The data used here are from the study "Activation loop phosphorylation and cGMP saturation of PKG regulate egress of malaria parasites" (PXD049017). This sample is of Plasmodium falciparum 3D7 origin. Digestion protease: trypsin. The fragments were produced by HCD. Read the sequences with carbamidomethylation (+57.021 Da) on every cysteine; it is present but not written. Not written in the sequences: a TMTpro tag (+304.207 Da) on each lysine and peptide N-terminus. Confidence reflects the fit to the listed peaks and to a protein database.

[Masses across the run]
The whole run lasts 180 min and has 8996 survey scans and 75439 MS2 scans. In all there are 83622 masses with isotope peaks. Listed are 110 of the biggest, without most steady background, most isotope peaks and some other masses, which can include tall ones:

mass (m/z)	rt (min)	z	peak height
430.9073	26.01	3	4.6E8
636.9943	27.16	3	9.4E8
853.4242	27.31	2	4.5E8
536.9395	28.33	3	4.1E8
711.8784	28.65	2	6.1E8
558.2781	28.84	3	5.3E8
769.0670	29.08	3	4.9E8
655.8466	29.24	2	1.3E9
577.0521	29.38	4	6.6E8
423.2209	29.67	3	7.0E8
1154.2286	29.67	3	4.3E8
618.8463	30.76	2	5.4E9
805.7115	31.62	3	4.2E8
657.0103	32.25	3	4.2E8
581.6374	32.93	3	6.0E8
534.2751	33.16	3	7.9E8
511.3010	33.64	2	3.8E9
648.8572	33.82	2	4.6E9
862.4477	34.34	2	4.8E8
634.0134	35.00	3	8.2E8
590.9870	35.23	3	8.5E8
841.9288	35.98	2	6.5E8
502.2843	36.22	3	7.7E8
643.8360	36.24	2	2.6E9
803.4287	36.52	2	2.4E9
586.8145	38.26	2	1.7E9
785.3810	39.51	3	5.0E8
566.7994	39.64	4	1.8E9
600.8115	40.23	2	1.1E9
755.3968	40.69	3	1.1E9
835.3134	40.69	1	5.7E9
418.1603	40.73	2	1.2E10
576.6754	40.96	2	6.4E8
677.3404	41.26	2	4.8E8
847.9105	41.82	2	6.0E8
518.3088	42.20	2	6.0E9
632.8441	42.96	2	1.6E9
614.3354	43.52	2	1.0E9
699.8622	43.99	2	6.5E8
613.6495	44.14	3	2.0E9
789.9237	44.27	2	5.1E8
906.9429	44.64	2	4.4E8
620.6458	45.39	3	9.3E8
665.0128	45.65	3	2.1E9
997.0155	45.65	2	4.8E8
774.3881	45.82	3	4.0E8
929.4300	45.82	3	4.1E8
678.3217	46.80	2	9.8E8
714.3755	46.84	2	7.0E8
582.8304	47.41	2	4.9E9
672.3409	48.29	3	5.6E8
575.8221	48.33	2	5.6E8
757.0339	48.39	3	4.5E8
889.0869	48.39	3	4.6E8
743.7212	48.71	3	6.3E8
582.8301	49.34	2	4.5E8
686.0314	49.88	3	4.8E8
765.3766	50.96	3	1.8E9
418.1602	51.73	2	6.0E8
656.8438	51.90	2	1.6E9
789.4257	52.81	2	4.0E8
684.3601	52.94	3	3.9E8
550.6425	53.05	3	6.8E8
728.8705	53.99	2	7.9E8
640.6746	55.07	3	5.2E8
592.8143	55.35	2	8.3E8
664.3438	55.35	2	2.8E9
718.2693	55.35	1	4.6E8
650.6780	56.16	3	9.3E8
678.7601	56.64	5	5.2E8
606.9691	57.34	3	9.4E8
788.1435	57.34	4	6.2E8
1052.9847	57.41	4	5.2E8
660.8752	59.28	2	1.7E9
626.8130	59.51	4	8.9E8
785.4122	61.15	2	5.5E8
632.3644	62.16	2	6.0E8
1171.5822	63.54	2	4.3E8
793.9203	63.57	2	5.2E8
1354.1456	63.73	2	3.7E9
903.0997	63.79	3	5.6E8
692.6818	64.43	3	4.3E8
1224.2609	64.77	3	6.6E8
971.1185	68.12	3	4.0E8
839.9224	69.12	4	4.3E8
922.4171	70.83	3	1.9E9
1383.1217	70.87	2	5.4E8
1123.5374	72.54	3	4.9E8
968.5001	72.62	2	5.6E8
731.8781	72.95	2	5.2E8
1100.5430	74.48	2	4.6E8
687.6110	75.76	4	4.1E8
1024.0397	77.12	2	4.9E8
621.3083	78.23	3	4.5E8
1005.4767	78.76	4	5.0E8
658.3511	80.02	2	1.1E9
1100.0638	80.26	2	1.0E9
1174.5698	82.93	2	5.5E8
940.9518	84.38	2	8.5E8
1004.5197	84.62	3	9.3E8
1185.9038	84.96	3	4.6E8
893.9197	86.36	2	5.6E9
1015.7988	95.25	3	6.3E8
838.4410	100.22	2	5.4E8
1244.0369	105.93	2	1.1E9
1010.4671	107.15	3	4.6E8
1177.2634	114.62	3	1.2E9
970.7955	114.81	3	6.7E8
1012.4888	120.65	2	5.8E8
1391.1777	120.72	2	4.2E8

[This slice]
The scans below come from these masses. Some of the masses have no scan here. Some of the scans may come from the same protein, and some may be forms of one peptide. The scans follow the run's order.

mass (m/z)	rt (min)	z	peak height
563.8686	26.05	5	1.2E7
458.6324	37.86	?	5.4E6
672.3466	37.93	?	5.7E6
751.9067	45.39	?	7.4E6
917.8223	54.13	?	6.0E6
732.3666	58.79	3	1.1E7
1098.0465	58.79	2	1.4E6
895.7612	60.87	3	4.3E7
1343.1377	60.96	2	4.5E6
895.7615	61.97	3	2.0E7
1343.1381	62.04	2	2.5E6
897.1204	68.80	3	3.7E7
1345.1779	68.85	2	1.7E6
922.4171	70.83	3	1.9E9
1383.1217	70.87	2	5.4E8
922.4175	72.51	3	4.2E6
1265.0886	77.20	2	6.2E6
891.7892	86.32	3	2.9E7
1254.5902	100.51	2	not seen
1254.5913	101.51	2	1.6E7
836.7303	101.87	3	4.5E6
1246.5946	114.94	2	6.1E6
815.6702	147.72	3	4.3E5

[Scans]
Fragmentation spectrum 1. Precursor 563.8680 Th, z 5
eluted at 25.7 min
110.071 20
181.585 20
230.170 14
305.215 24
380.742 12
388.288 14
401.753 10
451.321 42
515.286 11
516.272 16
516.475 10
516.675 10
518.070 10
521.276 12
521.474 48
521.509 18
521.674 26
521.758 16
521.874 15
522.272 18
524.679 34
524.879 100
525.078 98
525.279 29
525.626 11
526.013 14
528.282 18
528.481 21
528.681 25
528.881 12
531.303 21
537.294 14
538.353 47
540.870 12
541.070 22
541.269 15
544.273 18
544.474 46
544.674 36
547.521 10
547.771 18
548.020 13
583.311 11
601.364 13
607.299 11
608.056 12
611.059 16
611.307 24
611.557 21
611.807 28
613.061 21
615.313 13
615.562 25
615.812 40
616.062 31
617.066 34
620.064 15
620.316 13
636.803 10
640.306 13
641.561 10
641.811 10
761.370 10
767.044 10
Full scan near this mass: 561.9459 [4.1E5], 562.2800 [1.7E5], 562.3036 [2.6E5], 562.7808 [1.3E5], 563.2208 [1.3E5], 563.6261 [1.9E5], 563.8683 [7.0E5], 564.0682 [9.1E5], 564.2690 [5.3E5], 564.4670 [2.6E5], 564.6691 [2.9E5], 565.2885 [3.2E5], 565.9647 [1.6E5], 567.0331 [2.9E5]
Proposed peptides: unknown

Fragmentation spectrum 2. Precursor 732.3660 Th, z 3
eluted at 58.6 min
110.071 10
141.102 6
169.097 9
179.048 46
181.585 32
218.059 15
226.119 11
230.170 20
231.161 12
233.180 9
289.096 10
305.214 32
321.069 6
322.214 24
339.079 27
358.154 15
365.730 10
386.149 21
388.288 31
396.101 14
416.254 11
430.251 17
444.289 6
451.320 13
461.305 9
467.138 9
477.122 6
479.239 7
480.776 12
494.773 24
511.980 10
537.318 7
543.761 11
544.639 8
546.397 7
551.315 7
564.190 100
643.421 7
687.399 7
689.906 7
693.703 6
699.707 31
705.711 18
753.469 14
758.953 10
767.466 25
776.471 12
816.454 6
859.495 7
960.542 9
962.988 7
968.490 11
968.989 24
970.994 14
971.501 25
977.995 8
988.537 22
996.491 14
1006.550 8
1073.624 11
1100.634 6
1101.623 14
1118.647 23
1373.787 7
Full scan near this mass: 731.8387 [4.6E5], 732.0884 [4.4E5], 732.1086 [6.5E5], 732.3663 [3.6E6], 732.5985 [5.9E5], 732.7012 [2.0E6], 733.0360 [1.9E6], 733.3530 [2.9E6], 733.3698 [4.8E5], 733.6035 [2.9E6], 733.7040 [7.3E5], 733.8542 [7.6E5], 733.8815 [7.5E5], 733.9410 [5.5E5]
Proposed peptides: {"RLS[+79.9663]SEEIKPAGCC": "95%"}
Source protein: Inner membrane complex protein 1c, putative (PF3D7_1003600, Q8IK01)
Fragment matches: 179.048 [y1], 339.079 [y2], 396.101 [y3], 467.138 [y4], 564.190 [y5], 996.491 [y6], 231.161 [b1^2], 479.239 [b5^2], 543.761 [b6^2], 816.454 [b8^2], 321.069 [y2-H2O], 643.421 [b3-H3PO4], 322.214 [b3-H3PO4^2], 365.730 [b4-H3PO4^2], 859.495 [b5-H3PO4], 430.251 [b5-H3PO4^2], 988.537 [b6-H3PO4], 494.773 [b6-H3PO4^2], 1101.623 [b7-H3PO4], 551.315 [b7-H3PO4^2], 767.466 [b8-H3PO4^2], 699.707 [parent-H3PO4^3], 141.102 [int(PA-CO)], 169.097 [int(PA)], 218.059 [int(GC)], 226.119 [int(PAG)], 289.096 [int(AGC)], 386.149 [int(PAGC)], 546.397 [int(IK)], 305.214 [cleaved tag]

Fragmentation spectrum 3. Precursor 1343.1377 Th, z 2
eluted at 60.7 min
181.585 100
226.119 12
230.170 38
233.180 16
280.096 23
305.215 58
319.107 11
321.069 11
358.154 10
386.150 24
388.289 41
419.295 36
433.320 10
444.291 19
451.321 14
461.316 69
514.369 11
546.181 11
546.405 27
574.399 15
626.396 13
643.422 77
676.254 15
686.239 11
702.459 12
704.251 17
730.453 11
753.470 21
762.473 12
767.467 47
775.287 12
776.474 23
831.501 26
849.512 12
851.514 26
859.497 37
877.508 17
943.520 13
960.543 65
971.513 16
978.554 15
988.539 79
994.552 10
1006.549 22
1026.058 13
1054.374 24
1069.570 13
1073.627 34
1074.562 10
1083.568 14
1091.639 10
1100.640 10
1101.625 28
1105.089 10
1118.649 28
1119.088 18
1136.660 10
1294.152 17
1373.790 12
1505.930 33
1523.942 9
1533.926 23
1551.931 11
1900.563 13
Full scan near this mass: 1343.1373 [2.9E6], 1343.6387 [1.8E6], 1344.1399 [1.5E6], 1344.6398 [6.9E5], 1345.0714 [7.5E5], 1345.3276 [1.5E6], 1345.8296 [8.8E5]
Proposed peptides: {"RLS[+79.9663]SEEIKPAGCCSAACT": "40%", "RLSSEEIKPAGCCS[+79.9663]AACT": "35%", "RLSS[+79.9663]EEIKPAGCCSAACT": "25%"}
Source protein: Inner membrane complex protein 1c, putative (PF3D7_1003600, Q8IK01)
Fragment matches (top candidate): 280.096 [y2], 1054.374 [y10], 461.316 [b1], 574.399 [b2], 643.422 [b3-H3PO4], 730.453 [b4-H3PO4], 859.497 [b5-H3PO4], 988.539 [b6-H3PO4], 1101.625 [b7-H3PO4], 1533.926 [b8-H3PO4], 851.514 [b10-H3PO4^2], 1083.568 [b14-H3PO4^2], 1119.088 [b15-H3PO4^2], 433.320 [a1], 546.405 [a2], 1294.152 [parent-H3PO4^2], 226.119 [int(PAG)], 319.107 [int(CSA)], 386.150 [int(PAGC)], 546.181 [int(PAGCC)], 305.215 [cleaved tag]

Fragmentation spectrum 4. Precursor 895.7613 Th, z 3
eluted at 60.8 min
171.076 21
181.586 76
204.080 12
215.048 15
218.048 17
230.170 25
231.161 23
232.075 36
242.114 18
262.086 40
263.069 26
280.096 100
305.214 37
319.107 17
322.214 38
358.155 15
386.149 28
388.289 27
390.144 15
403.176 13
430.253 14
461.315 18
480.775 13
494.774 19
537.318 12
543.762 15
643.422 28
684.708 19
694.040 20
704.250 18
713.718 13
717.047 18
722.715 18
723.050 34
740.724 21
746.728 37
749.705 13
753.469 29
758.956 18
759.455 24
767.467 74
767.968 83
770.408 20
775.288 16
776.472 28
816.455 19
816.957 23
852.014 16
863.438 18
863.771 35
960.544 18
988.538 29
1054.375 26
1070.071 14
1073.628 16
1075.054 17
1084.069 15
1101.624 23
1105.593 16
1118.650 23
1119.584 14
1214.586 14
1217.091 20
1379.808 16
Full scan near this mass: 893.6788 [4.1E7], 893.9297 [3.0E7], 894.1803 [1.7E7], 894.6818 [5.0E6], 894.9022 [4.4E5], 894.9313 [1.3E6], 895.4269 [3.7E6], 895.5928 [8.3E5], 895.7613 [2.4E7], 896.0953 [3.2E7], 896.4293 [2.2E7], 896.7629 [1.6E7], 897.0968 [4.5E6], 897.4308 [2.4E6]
Compared with scan 2, this peptide measures about 490.19 Da heavier. Shared peaks include scan 2's b1^2, b6^2 and b8^2. Shifted by that mass: scan 2's y5 to 1054.375 (y10 here).
Proposed peptides: {"RLS[+79.9663]SEEIKPAGCCSAACT": "90%"}
Source protein: Inner membrane complex protein 1c, putative (PF3D7_1003600, Q8IK01)
Fragment matches: 280.096 [y2], 1054.375 [y10], 461.315 [b1], 231.161 [b1^2], 543.762 [b6^2], 816.455 [b8^2], 262.086 [y2-H2O], 643.422 [b3-H3PO4], 322.214 [b3-H3PO4^2], 430.253 [b5-H3PO4^2], 988.538 [b6-H3PO4], 494.774 [b6-H3PO4^2], 1101.624 [b7-H3PO4], 767.467 [b8-H3PO4^2], 319.107 [int(CSA)], 386.149 [int(PAGC)], 390.144 [int(CSAA)], 305.214 [cleaved tag], 767.968 [b8-H3PO4^2 isotope], 816.957 [b8^2 isotope]

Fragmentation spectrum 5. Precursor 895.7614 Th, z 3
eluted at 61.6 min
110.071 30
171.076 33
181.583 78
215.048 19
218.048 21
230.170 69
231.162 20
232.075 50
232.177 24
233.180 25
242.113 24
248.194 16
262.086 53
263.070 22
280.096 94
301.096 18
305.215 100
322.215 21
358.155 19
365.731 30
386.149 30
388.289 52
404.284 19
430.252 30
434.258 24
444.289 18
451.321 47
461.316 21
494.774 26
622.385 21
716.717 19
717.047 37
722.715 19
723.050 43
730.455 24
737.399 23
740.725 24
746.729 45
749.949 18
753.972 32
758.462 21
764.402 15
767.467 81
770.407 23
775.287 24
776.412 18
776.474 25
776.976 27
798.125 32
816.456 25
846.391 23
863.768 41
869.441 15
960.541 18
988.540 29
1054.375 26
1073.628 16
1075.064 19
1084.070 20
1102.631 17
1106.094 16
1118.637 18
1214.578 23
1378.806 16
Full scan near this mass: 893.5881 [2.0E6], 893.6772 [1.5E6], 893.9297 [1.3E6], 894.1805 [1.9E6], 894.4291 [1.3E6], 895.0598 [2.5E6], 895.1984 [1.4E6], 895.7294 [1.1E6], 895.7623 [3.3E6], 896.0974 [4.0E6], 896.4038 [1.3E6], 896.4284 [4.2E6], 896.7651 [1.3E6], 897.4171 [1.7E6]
The same precursor as scan 4. Shared peaks include scan 4's b1, b1^2, b8^2, y2 and y10.
Proposed peptides: {"RLS[+79.9663]SEEIKPAGCCSAACT": "75%", "RLSS[+79.9663]EEIKPAGCCSAACT": "15%"}
Source protein: Inner membrane complex protein 1c, putative (PF3D7_1003600, Q8IK01)
Fragment matches (top candidate): 280.096 [y2], 1054.375 [y10], 461.316 [b1], 231.162 [b1^2], 816.456 [b8^2], 262.086 [y2-H2O], 322.215 [b3-H3PO4^2], 730.455 [b4-H3PO4], 365.731 [b4-H3PO4^2], 430.252 [b5-H3PO4^2], 988.540 [b6-H3PO4], 494.774 [b6-H3PO4^2], 767.467 [b8-H3PO4^2], 386.149 [int(PAGC)], 305.215 [cleaved tag]

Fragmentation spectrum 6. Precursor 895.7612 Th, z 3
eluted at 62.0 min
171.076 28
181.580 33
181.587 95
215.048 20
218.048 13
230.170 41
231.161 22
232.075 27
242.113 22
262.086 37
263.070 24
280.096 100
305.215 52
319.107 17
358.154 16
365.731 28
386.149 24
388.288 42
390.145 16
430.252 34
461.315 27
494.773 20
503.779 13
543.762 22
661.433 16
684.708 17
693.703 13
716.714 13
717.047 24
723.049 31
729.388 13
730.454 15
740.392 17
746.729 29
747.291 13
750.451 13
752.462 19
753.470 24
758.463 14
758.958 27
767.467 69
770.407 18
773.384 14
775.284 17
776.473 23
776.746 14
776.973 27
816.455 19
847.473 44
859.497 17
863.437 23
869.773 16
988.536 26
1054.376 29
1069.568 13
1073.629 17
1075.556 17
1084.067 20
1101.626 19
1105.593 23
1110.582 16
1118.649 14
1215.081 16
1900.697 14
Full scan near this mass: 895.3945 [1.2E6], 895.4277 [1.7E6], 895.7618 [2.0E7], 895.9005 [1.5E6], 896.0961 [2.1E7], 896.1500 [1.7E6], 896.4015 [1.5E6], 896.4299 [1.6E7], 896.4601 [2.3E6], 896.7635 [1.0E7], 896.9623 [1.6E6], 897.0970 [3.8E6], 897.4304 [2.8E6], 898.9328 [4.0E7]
The same precursor as scan 4. A modification may sit on another residue here, which would move the fragments between the two sites. The peaks in common include that scan's b1, b1^2, b6^2, b8^2, y2 and y10.
Proposed peptides: {"RLSS[+79.9663]EEIKPAGCCSAACT": "90%"}
Source protein: Inner membrane complex protein 1c, putative (PF3D7_1003600, Q8IK01)
Fragment matches: 280.096 [y2], 1054.376 [y10], 461.315 [b1], 231.161 [b1^2], 661.433 [b3], 543.762 [b6^2], 816.455 [b8^2], 262.086 [y2-H2O], 730.454 [b4-H3PO4], 365.731 [b4-H3PO4^2], 859.497 [b5-H3PO4], 430.252 [b5-H3PO4^2], 988.536 [b6-H3PO4], 494.773 [b6-H3PO4^2], 1101.626 [b7-H3PO4], 767.467 [b8-H3PO4^2], 319.107 [int(CSA)], 386.149 [int(PAGC)], 390.145 [int(CSAA)], 305.215 [cleaved tag]

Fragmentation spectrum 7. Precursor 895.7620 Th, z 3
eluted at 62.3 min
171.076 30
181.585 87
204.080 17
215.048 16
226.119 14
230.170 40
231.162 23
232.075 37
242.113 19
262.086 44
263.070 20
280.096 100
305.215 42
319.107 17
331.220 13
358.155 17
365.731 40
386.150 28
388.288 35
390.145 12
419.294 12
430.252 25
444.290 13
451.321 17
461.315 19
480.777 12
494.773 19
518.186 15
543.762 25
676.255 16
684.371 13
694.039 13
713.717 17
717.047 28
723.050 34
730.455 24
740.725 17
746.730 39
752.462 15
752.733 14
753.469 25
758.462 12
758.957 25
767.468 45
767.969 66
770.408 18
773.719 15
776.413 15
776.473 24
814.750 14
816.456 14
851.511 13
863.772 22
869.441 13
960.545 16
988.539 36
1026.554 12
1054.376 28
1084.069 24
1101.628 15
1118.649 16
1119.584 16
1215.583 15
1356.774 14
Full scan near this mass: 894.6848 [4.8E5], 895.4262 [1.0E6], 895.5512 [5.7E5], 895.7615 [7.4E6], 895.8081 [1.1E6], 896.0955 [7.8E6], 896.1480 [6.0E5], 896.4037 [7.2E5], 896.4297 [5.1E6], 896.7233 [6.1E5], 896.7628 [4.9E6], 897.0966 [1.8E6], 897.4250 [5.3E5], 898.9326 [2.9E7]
The same precursor as scan 4, but 2 min later. A modification may sit on another residue here, which would move the fragments between the two sites. The peaks in common include scan 4's b1, b1^2, b6^2, b8^2, y2 and y10.
Proposed peptides: {"RLSS[+79.9663]EEIKPAGCCSAACT": "95%"}
Source protein: Inner membrane complex protein 1c, putative (PF3D7_1003600, Q8IK01)
Fragment matches: 280.096 [y2], 1054.376 [y10], 461.315 [b1], 231.162 [b1^2], 331.220 [b3^2], 543.762 [b6^2], 816.456 [b8^2], 262.086 [y2-H2O], 730.455 [b4-H3PO4], 365.731 [b4-H3PO4^2], 430.252 [b5-H3PO4^2], 988.539 [b6-H3PO4], 494.773 [b6-H3PO4^2], 1101.628 [b7-H3PO4], 767.468 [b8-H3PO4^2], 851.511 [b10-H3PO4^2], 226.119 [int(PAG)], 319.107 [int(CSA)], 386.150 [int(PAGC)], 390.145 [int(CSAA)], 305.215 [cleaved tag], 767.969 [b8-H3PO4^2 isotope]

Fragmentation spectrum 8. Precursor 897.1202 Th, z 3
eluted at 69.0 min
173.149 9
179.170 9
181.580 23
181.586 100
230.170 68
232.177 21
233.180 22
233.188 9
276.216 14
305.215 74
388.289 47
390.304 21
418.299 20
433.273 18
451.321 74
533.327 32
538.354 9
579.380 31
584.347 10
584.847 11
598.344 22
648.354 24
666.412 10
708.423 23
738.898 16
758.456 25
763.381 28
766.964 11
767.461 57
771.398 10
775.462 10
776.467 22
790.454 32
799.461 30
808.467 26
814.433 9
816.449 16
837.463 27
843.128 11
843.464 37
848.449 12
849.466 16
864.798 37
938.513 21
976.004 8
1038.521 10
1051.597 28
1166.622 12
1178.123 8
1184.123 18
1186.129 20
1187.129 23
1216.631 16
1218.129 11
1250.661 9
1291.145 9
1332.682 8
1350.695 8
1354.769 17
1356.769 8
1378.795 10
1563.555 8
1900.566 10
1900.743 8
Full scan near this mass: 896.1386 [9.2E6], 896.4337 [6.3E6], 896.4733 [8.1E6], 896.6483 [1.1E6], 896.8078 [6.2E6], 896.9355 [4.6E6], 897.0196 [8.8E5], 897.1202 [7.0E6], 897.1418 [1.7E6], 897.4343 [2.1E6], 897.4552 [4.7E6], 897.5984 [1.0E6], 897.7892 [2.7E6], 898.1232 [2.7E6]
Proposed peptides: {"IDDDKM[+15.9949]T[+79.9663]DLTEEQK": "99%"}
Source protein: Nucleosome assembly protein (PF3D7_1203700, Q8I608)
Fragment matches: 451.321 [y1], 579.380 [y2], 708.423 [y3], 837.463 [y4], 938.513 [y5], 1051.597 [y6], 1166.622 [y7], 418.299 [b1], 533.327 [b2], 648.354 [b3], 763.381 [b4], 598.344 [b5^2], 390.304 [a1], 305.215 [cleaved tag]

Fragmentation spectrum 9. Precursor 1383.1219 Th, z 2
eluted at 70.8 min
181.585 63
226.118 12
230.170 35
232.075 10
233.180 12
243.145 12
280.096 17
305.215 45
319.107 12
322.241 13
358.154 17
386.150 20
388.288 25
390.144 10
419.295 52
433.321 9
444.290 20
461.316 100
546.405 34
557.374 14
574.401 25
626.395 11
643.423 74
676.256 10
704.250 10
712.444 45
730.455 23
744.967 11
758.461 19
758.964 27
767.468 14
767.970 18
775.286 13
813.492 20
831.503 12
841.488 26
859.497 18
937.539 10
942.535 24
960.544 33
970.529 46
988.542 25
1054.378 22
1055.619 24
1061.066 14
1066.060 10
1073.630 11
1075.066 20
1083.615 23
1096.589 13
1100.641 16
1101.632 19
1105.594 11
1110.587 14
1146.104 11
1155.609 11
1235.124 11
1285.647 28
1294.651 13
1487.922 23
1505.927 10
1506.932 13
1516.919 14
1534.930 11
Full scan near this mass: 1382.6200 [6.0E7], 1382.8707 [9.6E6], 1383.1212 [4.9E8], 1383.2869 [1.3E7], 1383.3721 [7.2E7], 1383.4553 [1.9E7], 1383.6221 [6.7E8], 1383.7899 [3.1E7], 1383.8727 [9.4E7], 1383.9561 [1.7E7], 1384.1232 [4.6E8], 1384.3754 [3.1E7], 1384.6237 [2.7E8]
Proposed peptides: {"RLS[+79.9663]SEEIKPAGCCS[+79.9663]AACT": "55%", "RLSS[+79.9663]EEIKPAGCCS[+79.9663]AACT": "30%"}
Source protein: Inner membrane complex protein 1c, putative (PF3D7_1003600, Q8IK01)
Fragment matches (top candidate): 280.096 [y2], 461.316 [b1], 574.401 [b2], 557.374 [b2-NH3], 643.423 [b3-H3PO4], 730.455 [b4-H3PO4], 859.497 [b5-H3PO4], 988.542 [b6-H3PO4], 1101.632 [b7-H3PO4], 433.321 [a1], 546.405 [a2], 226.118 [int(PAG)], 386.150 [int(PAGC)], 305.215 [cleaved tag]

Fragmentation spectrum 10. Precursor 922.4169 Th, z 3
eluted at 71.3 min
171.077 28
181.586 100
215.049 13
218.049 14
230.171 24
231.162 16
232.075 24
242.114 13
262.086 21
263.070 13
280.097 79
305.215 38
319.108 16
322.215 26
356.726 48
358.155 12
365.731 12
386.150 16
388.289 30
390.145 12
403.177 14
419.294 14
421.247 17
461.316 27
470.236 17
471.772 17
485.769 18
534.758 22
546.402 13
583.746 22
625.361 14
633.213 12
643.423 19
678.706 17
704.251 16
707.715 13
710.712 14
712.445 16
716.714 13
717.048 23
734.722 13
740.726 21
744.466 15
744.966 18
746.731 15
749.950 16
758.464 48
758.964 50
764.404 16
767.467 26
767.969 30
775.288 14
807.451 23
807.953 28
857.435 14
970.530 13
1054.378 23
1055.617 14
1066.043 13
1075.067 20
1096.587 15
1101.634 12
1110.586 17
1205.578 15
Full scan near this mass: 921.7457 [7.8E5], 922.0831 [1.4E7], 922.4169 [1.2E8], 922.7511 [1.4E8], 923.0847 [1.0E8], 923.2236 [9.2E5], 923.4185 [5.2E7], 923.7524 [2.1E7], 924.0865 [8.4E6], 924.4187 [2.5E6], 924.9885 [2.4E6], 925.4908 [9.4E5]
Relative to scan 7, the neutral mass is about 79.96 Da heavier. Recurring here: scan 7's b1, b1^2, y2 and y10. Moved by the same mass, divided by the ion's charge: scan 7's b6^2 to 583.746.
Proposed peptides: {"RLS[+79.9663]S[+79.9663]EEIKPAGCCSAACT": "85%"}
Source protein: Inner membrane complex protein 1c, putative (PF3D7_1003600, Q8IK01)
Fragment matches: 280.097 [y2], 1054.378 [y10], 461.316 [b1], 231.162 [b1^2], 583.746 [b6^2], 262.086 [y2-H2O], 643.423 [b3-H3PO4], 322.215 [b3-H3PO4^2], 470.236 [b5-H3PO4^2], 534.758 [b6-H3PO4^2], 807.451 [b8-H3PO4^2], 546.402 [a2], 319.108 [int(CSA)], 386.150 [int(PAGC)], 390.145 [int(CSAA)], 633.213 [int(PAGCCS)], 305.215 [cleaved tag], 807.953 [b8-H3PO4^2 isotope]

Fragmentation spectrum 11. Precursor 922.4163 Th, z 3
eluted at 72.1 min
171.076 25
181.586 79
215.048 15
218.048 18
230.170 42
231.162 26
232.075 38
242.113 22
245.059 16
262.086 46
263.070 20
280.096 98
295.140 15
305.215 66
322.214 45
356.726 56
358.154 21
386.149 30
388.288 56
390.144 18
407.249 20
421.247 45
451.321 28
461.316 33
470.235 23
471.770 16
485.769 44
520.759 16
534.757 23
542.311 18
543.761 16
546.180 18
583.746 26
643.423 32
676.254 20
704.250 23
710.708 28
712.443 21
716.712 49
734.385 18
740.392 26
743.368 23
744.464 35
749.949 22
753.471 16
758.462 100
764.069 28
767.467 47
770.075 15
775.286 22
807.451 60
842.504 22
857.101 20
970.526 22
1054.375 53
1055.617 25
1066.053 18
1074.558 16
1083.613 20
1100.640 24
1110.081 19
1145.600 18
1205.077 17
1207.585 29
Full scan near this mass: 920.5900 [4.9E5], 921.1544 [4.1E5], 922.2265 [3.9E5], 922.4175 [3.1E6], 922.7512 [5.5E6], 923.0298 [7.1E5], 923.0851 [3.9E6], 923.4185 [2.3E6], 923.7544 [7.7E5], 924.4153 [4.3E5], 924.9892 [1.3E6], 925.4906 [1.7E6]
Same precursor as scan 10. Recurring here: scan 10's b1, b1^2, b6^2, y2 and y10.
Proposed peptides: {"RLS[+79.9663]S[+79.9663]EEIKPAGCCSAACT": "90%"}
Source protein: Inner membrane complex protein 1c, putative (PF3D7_1003600, Q8IK01)
Fragment matches: 280.096 [y2], 1054.375 [y10], 461.316 [b1], 231.162 [b1^2], 583.746 [b6^2], 262.086 [y2-H2O], 643.423 [b3-H3PO4], 322.214 [b3-H3PO4^2], 470.235 [b5-H3PO4^2], 534.757 [b6-H3PO4^2], 807.451 [b8-H3PO4^2], 386.149 [int(PAGC)], 390.144 [int(CSAA)], 546.180 [int(PAGCC)], 305.215 [cleaved tag]

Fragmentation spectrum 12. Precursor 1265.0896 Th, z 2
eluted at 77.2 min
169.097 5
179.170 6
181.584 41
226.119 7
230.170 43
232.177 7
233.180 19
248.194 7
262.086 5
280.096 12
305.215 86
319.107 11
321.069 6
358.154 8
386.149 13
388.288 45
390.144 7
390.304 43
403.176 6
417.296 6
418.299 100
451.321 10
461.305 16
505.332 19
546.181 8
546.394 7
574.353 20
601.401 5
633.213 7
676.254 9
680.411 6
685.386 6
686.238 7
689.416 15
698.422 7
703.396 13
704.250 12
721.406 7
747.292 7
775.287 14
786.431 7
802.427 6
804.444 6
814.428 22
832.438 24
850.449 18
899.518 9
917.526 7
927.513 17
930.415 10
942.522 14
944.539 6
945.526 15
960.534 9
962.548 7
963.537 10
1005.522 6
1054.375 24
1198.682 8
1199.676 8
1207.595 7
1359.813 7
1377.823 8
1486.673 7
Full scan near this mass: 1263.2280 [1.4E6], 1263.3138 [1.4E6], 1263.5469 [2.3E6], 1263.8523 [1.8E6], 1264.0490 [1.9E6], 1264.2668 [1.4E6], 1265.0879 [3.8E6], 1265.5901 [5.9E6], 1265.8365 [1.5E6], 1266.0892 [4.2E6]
Against scan 6, this peptide measures about 156.10 Da lighter. The peaks in common include scan 6's y2 and y10. Moved by the same mass: that scan's b3 to 505.332 (b2 here).
Proposed peptides: {"LSS[+79.9663]EEIKPAGCCSAACT": "98%"}
Source protein: Inner membrane complex protein 1c, putative (PF3D7_1003600, Q8IK01)
Fragment matches: 280.096 [y2], 1054.375 [y10], 1486.673 [y11], 418.299 [b1], 505.332 [b2], 930.415 [b5], 262.086 [y2-H2O], 574.353 [b3-H3PO4], 703.396 [b4-H3PO4], 832.438 [b5-H3PO4], 945.526 [b6-H3PO4], 1377.823 [b7-H3PO4], 1005.522 [b13-H3PO4^2], 390.304 [a1], 226.119 [int(PAG)], 319.107 [int(CSA)], 386.149 [int(PAGC)], 390.144 [int(CSAA)], 546.181 [int(PAGCC)], 601.401 [int(KPA)], 633.213 [int(PAGCCS)], 305.215 [cleaved tag]

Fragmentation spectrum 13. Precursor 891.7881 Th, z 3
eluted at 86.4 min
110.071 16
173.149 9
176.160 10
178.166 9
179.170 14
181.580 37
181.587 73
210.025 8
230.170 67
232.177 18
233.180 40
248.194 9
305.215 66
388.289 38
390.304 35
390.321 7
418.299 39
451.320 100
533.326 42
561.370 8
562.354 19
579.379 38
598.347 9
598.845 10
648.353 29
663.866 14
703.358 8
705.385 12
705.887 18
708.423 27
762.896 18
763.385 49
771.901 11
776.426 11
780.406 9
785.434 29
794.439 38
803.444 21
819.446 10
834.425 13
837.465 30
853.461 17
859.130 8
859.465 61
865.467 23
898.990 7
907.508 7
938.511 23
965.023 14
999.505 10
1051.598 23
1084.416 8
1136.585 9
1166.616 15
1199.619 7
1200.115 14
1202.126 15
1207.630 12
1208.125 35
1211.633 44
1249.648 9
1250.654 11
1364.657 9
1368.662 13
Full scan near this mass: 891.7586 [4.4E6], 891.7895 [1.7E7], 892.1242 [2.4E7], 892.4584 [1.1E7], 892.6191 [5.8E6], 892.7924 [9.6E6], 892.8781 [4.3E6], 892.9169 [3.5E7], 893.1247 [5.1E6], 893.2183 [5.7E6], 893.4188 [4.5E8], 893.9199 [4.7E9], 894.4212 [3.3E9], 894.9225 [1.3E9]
Compared with scan 8, this peptide measures about 16.00 Da lighter. The peaks in common include that scan's b5^2, y1, y2, y3, y4, y5, y6 and y7.
Proposed peptides: {"IDDDKMT[+79.9663]DLTEEQK": "99%"}
Source protein: Nucleosome assembly protein (PF3D7_1203700, Q8I608)
Fragment matches: 451.320 [y1], 579.379 [y2], 708.423 [y3], 837.465 [y4], 938.511 [y5], 1051.598 [y6], 1166.616 [y7], 418.299 [b1], 533.326 [b2], 648.353 [b3], 763.385 [b4], 598.347 [b5^2], 663.866 [b6^2], 561.370 [y2-H2O], 562.354 [y2-NH3], 819.446 [y4-H2O], 705.385 [b7-H3PO4^2], 762.896 [b8-H3PO4^2], 390.304 [a1], 859.130 [parent-H3PO4^3], 305.215 [cleaved tag], 598.845 [b5^2 isotope], 705.887 [b7-H3PO4^2 isotope]

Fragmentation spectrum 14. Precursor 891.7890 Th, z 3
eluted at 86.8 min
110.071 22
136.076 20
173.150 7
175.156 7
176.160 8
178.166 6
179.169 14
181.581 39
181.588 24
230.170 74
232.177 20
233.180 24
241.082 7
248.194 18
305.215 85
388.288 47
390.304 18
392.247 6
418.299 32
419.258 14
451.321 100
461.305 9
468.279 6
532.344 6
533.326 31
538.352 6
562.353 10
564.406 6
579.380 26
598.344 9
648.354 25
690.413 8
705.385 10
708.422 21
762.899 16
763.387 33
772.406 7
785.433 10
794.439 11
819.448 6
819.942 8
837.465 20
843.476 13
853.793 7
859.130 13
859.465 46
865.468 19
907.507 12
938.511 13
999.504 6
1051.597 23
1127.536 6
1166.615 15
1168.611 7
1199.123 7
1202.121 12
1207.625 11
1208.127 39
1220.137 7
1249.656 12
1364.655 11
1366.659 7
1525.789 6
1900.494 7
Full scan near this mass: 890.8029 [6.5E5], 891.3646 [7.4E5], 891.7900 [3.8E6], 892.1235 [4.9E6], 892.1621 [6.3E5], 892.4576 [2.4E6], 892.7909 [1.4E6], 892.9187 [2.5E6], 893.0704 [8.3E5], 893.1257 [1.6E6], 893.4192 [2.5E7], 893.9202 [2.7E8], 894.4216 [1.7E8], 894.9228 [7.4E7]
The same precursor as scan 13 and at about the same time. The peaks in common include that scan's b5^2, y1, y2, y3, y4, y5, y6 and y7.
Proposed peptides: {"IDDDKMT[+79.9663]DLTEEQK": "99%"}
Source protein: Nucleosome assembly protein (PF3D7_1203700, Q8I608)
Fragment matches: 451.321 [y1], 579.380 [y2], 708.422 [y3], 837.465 [y4], 938.511 [y5], 1051.597 [y6], 1166.615 [y7], 418.299 [b1], 533.326 [b2], 648.354 [b3], 763.387 [b4], 598.344 [b5^2], 562.353 [y2-NH3], 690.413 [y3-H2O], 819.448 [y4-H2O], 1249.656 [y8-H3PO4], 705.385 [b7-H3PO4^2], 762.899 [b8-H3PO4^2], 390.304 [a1], 859.130 [parent-H3PO4^3], 305.215 [cleaved tag]

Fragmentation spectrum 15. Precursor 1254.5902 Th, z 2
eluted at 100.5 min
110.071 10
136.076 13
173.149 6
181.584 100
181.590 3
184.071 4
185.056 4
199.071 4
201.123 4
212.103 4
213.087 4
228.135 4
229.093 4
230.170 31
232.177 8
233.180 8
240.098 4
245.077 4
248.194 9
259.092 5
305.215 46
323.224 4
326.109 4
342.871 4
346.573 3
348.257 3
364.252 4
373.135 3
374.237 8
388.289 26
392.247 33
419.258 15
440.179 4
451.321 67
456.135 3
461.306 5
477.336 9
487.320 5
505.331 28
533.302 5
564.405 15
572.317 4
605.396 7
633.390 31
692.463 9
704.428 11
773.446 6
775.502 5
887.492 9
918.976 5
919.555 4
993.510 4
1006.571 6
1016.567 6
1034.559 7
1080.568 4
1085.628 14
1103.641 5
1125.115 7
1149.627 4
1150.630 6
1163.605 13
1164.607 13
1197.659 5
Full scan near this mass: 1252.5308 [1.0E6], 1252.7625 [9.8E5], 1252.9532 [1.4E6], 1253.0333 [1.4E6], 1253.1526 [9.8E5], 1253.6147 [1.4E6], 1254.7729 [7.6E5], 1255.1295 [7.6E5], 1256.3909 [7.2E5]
Proposed peptides: {"SIQAS[+79.9663]NFEPSGS[+79.9663]M[+15.9949]QLK": "50%", "SIQAS[+79.9663]NFEPS[+79.9663]GSM[+15.9949]QLK": "45%"}
Source protein: Inner membrane complex protein 1c, putative (PF3D7_1003600, Q8IK01)
Fragment matches (top candidate): 451.321 [y1], 564.405 [y2], 692.463 [y3], 392.247 [b1], 505.331 [b2], 633.390 [b3], 704.428 [b4], 775.502 [y4-CH4SO], 1149.627 [y8-H3PO4], 487.320 [b2-H2O], 773.446 [b5-H3PO4], 887.492 [b6-H3PO4], 1034.559 [b7-H3PO4], 1163.605 [b8-H3PO4], 364.252 [a1], 477.336 [a2], 605.396 [a3], 305.215 [cleaved tag], 1150.630 [y8-H3PO4 isotope], 1164.607 [b8-H3PO4 isotope]

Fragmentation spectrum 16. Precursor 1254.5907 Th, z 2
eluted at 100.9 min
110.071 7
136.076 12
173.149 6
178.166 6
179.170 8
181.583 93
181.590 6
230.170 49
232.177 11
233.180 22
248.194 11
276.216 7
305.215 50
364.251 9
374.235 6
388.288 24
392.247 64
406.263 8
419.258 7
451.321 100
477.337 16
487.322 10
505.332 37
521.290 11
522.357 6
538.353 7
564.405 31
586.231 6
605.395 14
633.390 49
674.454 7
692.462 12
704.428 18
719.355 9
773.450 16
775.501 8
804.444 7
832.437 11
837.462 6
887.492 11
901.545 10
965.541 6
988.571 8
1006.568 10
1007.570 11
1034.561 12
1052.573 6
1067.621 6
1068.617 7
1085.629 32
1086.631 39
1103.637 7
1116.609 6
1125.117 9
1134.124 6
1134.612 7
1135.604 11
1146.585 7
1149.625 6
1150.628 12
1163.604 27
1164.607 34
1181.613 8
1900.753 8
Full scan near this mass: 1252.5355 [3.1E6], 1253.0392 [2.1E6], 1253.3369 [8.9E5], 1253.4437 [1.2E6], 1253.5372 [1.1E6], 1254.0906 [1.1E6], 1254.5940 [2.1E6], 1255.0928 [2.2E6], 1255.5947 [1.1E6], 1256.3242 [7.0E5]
Proposed peptides: {"SIQAS[+79.9663]NFEPSGS[+79.9663]M[+15.9949]QLK": "70%", "SIQAS[+79.9663]NFEPS[+79.9663]GSM[+15.9949]QLK": "25%"}
Source protein: Inner membrane complex protein 1c, putative (PF3D7_1003600, Q8IK01)
Fragment matches (top candidate): 451.321 [y1], 564.405 [y2], 692.462 [y3], 392.247 [b1], 505.332 [b2], 633.390 [b3], 704.428 [b4], 674.454 [y3-H2O], 775.501 [y4-CH4SO], 965.541 [y6-H3PO4], 1052.573 [y7-H3PO4], 1149.625 [y8-H3PO4], 487.322 [b2-H2O], 773.450 [b5-H3PO4], 887.492 [b6-H3PO4], 1034.561 [b7-H3PO4], 1163.604 [b8-H3PO4], 364.251 [a1], 477.337 [a2], 605.395 [a3], 305.215 [cleaved tag], 1164.607 [b8-H3PO4 isotope]

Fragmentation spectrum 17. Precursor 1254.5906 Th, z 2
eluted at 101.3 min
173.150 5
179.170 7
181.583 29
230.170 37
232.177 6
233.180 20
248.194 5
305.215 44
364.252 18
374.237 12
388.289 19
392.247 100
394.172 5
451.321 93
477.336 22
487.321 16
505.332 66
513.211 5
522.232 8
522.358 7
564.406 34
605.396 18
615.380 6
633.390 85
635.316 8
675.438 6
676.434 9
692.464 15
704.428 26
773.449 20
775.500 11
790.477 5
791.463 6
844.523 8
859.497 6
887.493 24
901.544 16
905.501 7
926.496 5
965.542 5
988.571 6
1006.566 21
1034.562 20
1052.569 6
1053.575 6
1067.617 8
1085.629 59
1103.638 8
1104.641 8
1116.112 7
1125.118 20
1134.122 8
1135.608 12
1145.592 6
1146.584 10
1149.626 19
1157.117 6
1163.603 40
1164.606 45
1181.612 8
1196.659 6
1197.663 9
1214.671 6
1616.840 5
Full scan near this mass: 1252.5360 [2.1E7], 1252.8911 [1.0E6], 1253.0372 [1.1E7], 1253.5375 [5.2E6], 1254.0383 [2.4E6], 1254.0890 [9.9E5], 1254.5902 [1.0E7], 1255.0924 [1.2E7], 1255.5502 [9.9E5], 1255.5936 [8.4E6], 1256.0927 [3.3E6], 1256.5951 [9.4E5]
Proposed peptides: {"SIQAS[+79.9663]NFEPSGS[+79.9663]M[+15.9949]QLK": "45%", "SIQASNFEPS[+79.9663]GS[+79.9663]M[+15.9949]QLK": "40%", "SIQAS[+79.9663]NFEPS[+79.9663]GSM[+15.9949]QLK": "15%"}
Source protein: Inner membrane complex protein 1c, putative (PF3D7_1003600, Q8IK01)
Fragment matches (top candidate): 451.321 [y1], 564.406 [y2], 692.464 [y3], 392.247 [b1], 505.332 [b2], 633.390 [b3], 704.428 [b4], 675.438 [y3-NH3], 775.500 [y4-CH4SO], 965.542 [y6-H3PO4], 1052.569 [y7-H3PO4], 1149.626 [y8-H3PO4], 487.321 [b2-H2O], 615.380 [b3-H2O], 773.449 [b5-H3PO4], 887.493 [b6-H3PO4], 1034.562 [b7-H3PO4], 1163.603 [b8-H3PO4], 364.252 [a1], 477.336 [a2], 605.396 [a3], 676.434 [a4], 305.215 [cleaved tag], 1053.575 [y7-H3PO4 isotope], 1164.606 [b8-H3PO4 isotope]

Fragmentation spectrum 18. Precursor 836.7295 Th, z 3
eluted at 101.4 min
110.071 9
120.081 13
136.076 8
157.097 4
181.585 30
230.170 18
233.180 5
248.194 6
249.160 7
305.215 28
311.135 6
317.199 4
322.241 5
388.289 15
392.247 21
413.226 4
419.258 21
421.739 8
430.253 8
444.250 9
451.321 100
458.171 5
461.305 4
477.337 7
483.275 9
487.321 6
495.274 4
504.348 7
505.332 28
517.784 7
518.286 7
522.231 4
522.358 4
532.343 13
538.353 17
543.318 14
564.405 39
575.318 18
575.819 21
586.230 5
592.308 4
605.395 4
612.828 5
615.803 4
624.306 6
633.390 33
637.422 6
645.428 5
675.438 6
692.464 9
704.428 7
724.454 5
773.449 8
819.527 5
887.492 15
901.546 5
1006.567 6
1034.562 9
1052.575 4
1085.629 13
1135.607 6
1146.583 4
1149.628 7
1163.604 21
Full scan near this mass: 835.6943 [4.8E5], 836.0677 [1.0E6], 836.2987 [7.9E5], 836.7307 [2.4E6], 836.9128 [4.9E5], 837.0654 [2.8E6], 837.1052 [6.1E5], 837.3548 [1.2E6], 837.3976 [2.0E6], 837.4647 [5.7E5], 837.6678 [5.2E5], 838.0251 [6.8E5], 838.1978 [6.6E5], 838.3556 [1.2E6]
Proposed peptides: {"SIQAS[+79.9663]NFEPSGS[+79.9663]M[+15.9949]QLK": "70%", "SIQAS[+79.9663]NFEPS[+79.9663]GSM[+15.9949]QLK": "25%"}
Source protein: Inner membrane complex protein 1c, putative (PF3D7_1003600, Q8IK01)
Fragment matches (top candidate): 451.321 [y1], 564.405 [y2], 692.464 [y3], 624.306 [y8^2], 392.247 [b1], 505.332 [b2], 633.390 [b3], 704.428 [b4], 675.438 [y3-NH3], 483.275 [y6-H3PO4^2], 1052.575 [y7-H3PO4], 1149.628 [y8-H3PO4], 575.318 [y8-H3PO4^2], 592.308 [y8-CH4SO^2], 487.321 [b2-H2O], 773.449 [b5-H3PO4], 887.492 [b6-H3PO4], 1034.562 [b7-H3PO4], 1163.604 [b8-H3PO4], 477.337 [a2], 605.395 [a3], 120.081 [immonium F], 305.215 [cleaved tag], 575.819 [y8-H3PO4^2 isotope]

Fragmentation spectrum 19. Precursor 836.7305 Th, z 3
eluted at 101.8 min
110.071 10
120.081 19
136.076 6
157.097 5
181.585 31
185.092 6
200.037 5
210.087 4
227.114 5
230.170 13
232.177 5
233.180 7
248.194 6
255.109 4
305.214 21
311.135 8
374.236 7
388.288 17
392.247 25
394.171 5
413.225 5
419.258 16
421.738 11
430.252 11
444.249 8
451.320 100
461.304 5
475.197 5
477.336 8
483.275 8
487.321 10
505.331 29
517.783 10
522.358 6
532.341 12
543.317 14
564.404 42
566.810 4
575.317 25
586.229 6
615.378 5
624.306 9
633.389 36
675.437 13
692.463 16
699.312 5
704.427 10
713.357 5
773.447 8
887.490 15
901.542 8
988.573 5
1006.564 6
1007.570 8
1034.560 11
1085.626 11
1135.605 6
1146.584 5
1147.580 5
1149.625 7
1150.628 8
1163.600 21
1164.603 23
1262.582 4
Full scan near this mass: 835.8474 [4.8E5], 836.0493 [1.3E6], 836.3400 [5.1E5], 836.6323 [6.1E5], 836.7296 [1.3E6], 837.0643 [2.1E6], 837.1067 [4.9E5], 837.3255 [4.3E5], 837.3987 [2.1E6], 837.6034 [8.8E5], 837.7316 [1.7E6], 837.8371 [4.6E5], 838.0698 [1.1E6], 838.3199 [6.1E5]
Proposed peptides: {"SIQAS[+79.9663]NFEPSGS[+79.9663]M[+15.9949]QLK": "65%", "SIQAS[+79.9663]NFEPS[+79.9663]GSM[+15.9949]QLK": "30%"}
Source protein: Inner membrane complex protein 1c, putative (PF3D7_1003600, Q8IK01)
Fragment matches (top candidate): 451.320 [y1], 564.404 [y2], 692.463 [y3], 624.306 [y8^2], 392.247 [b1], 505.331 [b2], 633.389 [b3], 704.427 [b4], 675.437 [y3-NH3], 483.275 [y6-H3PO4^2], 1149.625 [y8-H3PO4], 575.317 [y8-H3PO4^2], 487.321 [b2-H2O], 615.378 [b3-H2O], 773.447 [b5-H3PO4], 887.490 [b6-H3PO4], 1034.560 [b7-H3PO4], 1163.600 [b8-H3PO4], 477.336 [a2], 157.097 [int(PS-CO)], 185.092 [int(PS)], 120.081 [immonium F], 305.214 [cleaved tag], 1150.628 [y8-H3PO4 isotope], 1164.603 [b8-H3PO4 isotope]

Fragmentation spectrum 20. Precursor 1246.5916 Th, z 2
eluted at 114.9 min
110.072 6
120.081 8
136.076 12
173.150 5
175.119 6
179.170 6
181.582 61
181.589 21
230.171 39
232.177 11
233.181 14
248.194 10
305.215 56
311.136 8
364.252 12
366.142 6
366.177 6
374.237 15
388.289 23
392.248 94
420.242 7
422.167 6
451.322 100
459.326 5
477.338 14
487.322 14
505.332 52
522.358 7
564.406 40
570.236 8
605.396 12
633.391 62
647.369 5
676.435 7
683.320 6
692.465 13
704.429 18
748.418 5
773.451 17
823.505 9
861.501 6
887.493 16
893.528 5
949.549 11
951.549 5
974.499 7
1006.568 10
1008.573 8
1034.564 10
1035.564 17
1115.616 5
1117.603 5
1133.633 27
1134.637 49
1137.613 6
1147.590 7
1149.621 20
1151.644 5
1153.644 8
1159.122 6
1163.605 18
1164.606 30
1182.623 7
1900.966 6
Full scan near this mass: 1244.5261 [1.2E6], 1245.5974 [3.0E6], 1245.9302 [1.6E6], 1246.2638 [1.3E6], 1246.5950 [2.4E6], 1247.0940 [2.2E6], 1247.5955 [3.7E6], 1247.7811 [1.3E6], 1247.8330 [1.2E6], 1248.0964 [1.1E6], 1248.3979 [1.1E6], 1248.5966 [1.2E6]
Proposed peptides: {"SIQAS[+79.9663]NFEPSGS[+79.9663]MQLK": "80%", "SIQAS[+79.9663]NFEPS[+79.9663]GSMQLK": "20%"}
Source protein: Inner membrane complex protein 1c, putative (PF3D7_1003600, Q8IK01)
Fragment matches (top candidate): 451.322 [y1], 564.406 [y2], 692.465 [y3], 823.505 [y4], 392.248 [b1], 505.332 [b2], 633.391 [b3], 704.429 [b4], 949.549 [y6-H3PO4], 1133.633 [y8-H3PO4], 487.322 [b2-H2O], 773.451 [b5-H3PO4], 887.493 [b6-H3PO4], 1034.564 [b7-H3PO4], 1163.605 [b8-H3PO4], 364.252 [a1], 477.338 [a2], 605.396 [a3], 676.435 [a4], 120.081 [immonium F], 305.215 [cleaved tag]

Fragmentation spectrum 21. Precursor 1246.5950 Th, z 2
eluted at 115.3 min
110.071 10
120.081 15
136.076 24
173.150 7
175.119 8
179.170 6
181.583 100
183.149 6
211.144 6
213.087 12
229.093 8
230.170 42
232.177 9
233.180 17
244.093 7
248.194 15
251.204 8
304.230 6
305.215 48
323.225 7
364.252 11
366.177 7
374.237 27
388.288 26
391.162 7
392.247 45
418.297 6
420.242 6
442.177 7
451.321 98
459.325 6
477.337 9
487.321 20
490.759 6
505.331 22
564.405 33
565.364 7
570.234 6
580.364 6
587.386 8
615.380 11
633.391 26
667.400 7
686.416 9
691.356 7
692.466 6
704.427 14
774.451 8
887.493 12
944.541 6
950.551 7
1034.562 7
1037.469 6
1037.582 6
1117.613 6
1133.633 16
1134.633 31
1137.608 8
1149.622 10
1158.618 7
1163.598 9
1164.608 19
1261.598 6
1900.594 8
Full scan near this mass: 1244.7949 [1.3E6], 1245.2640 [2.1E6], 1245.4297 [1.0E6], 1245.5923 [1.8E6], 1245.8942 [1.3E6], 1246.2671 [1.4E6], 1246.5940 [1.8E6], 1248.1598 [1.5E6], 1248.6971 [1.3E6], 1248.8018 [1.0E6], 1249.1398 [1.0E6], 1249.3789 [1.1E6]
Proposed peptides: {"SIQAS[+79.9663]NFEPS[+79.9663]GSMQLK": "60%", "SIQAS[+79.9663]NFEPSGS[+79.9663]MQLK": "40%"}
Source protein: Inner membrane complex protein 1c, putative (PF3D7_1003600, Q8IK01)
Fragment matches (top candidate): 451.321 [y1], 564.405 [y2], 692.466 [y3], 392.247 [b1], 505.331 [b2], 633.391 [b3], 704.427 [b4], 1133.633 [y8-H3PO4], 487.321 [b2-H2O], 615.380 [b3-H2O], 686.416 [b4-H2O], 887.493 [b6-H3PO4], 1034.562 [b7-H3PO4], 1163.598 [b8-H3PO4], 364.252 [a1], 477.337 [a2], 391.162 [int(NFE)], 120.081 [immonium F], 305.215 [cleaved tag]

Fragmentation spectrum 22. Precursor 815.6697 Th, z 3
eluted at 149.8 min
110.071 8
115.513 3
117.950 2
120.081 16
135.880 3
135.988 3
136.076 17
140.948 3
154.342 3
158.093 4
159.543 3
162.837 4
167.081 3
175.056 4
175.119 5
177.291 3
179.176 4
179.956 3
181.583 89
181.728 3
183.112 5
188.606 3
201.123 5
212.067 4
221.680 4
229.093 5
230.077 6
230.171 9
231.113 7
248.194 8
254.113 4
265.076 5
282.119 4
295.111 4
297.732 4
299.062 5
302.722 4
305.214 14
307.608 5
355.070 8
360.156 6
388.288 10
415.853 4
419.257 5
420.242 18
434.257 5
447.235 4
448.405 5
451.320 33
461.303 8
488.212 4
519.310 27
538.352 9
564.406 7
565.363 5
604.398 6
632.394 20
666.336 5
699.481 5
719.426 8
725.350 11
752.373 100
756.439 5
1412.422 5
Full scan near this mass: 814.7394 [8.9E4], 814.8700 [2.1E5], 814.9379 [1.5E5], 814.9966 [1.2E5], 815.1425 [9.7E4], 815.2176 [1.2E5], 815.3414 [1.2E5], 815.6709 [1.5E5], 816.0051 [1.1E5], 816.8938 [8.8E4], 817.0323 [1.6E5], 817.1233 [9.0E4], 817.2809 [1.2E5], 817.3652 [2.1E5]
Proposed peptides: unknown

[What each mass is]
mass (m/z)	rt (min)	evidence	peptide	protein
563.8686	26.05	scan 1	not assigned	-
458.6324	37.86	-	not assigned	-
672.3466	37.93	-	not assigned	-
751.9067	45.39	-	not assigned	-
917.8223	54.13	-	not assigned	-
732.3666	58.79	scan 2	RLS[+79.9663]SEEIKPAGCC	Inner membrane complex protein 1c, putative (Q8IK01)
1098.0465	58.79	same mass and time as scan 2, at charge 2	RLS[+79.9663]SEEIKPAGCC	Inner membrane complex protein 1c, putative (Q8IK01)
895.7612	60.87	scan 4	RLS[+79.9663]SEEIKPAGCCSAACT	Inner membrane complex protein 1c, putative (Q8IK01)
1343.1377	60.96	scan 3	RLS[+79.9663]SEEIKPAGCCSAACT (site uncertain)	Inner membrane complex protein 1c, putative (Q8IK01)
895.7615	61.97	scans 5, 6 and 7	RLSS[+79.9663]EEIKPAGCCSAACT	Inner membrane complex protein 1c, putative (Q8IK01)
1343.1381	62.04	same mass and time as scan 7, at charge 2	RLSS[+79.9663]EEIKPAGCCSAACT	Inner membrane complex protein 1c, putative (Q8IK01)
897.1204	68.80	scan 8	IDDDKM[+15.9949]T[+79.9663]DLTEEQK	Nucleosome assembly protein (Q8I608)
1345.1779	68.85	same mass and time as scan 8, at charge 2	IDDDKM[+15.9949]T[+79.9663]DLTEEQK	Nucleosome assembly protein (Q8I608)
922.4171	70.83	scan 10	RLS[+79.9663]S[+79.9663]EEIKPAGCCSAACT	Inner membrane complex protein 1c, putative (Q8IK01)
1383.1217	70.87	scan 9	RLS[+79.9663]SEEIKPAGCCS[+79.9663]AACT (site uncertain)	Inner membrane complex protein 1c, putative (Q8IK01)
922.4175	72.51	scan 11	RLS[+79.9663]S[+79.9663]EEIKPAGCCSAACT	Inner membrane complex protein 1c, putative (Q8IK01)
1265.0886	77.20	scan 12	LSS[+79.9663]EEIKPAGCCSAACT	Inner membrane complex protein 1c, putative (Q8IK01)
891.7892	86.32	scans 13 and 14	IDDDKMT[+79.9663]DLTEEQK	Nucleosome assembly protein (Q8I608)
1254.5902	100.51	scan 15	SIQAS[+79.9663]NFEPSGS[+79.9663]M[+15.9949]QLK (site uncertain)	Inner membrane complex protein 1c, putative (Q8IK01)
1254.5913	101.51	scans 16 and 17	SIQAS[+79.9663]NFEPSGS[+79.9663]M[+15.9949]QLK (site uncertain)	Inner membrane complex protein 1c, putative (Q8IK01)
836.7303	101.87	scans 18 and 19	SIQAS[+79.9663]NFEPSGS[+79.9663]M[+15.9949]QLK (site uncertain)	Inner membrane complex protein 1c, putative (Q8IK01)
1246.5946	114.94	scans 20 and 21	SIQAS[+79.9663]NFEPSGS[+79.9663]MQLK (site uncertain)	Inner membrane complex protein 1c, putative (Q8IK01)
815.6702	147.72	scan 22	not assigned	-

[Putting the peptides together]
- Scans 2, 3, 4, 5, 6, 7, 9, 10, 11, 12, 15, 16, 17, 18, 19, 20 and 21: 4 peptides of Inner membrane complex protein 1c, putative (PF3D7_1003600, Q8IK01). These scans cover residues 248-281 of its 281 residues.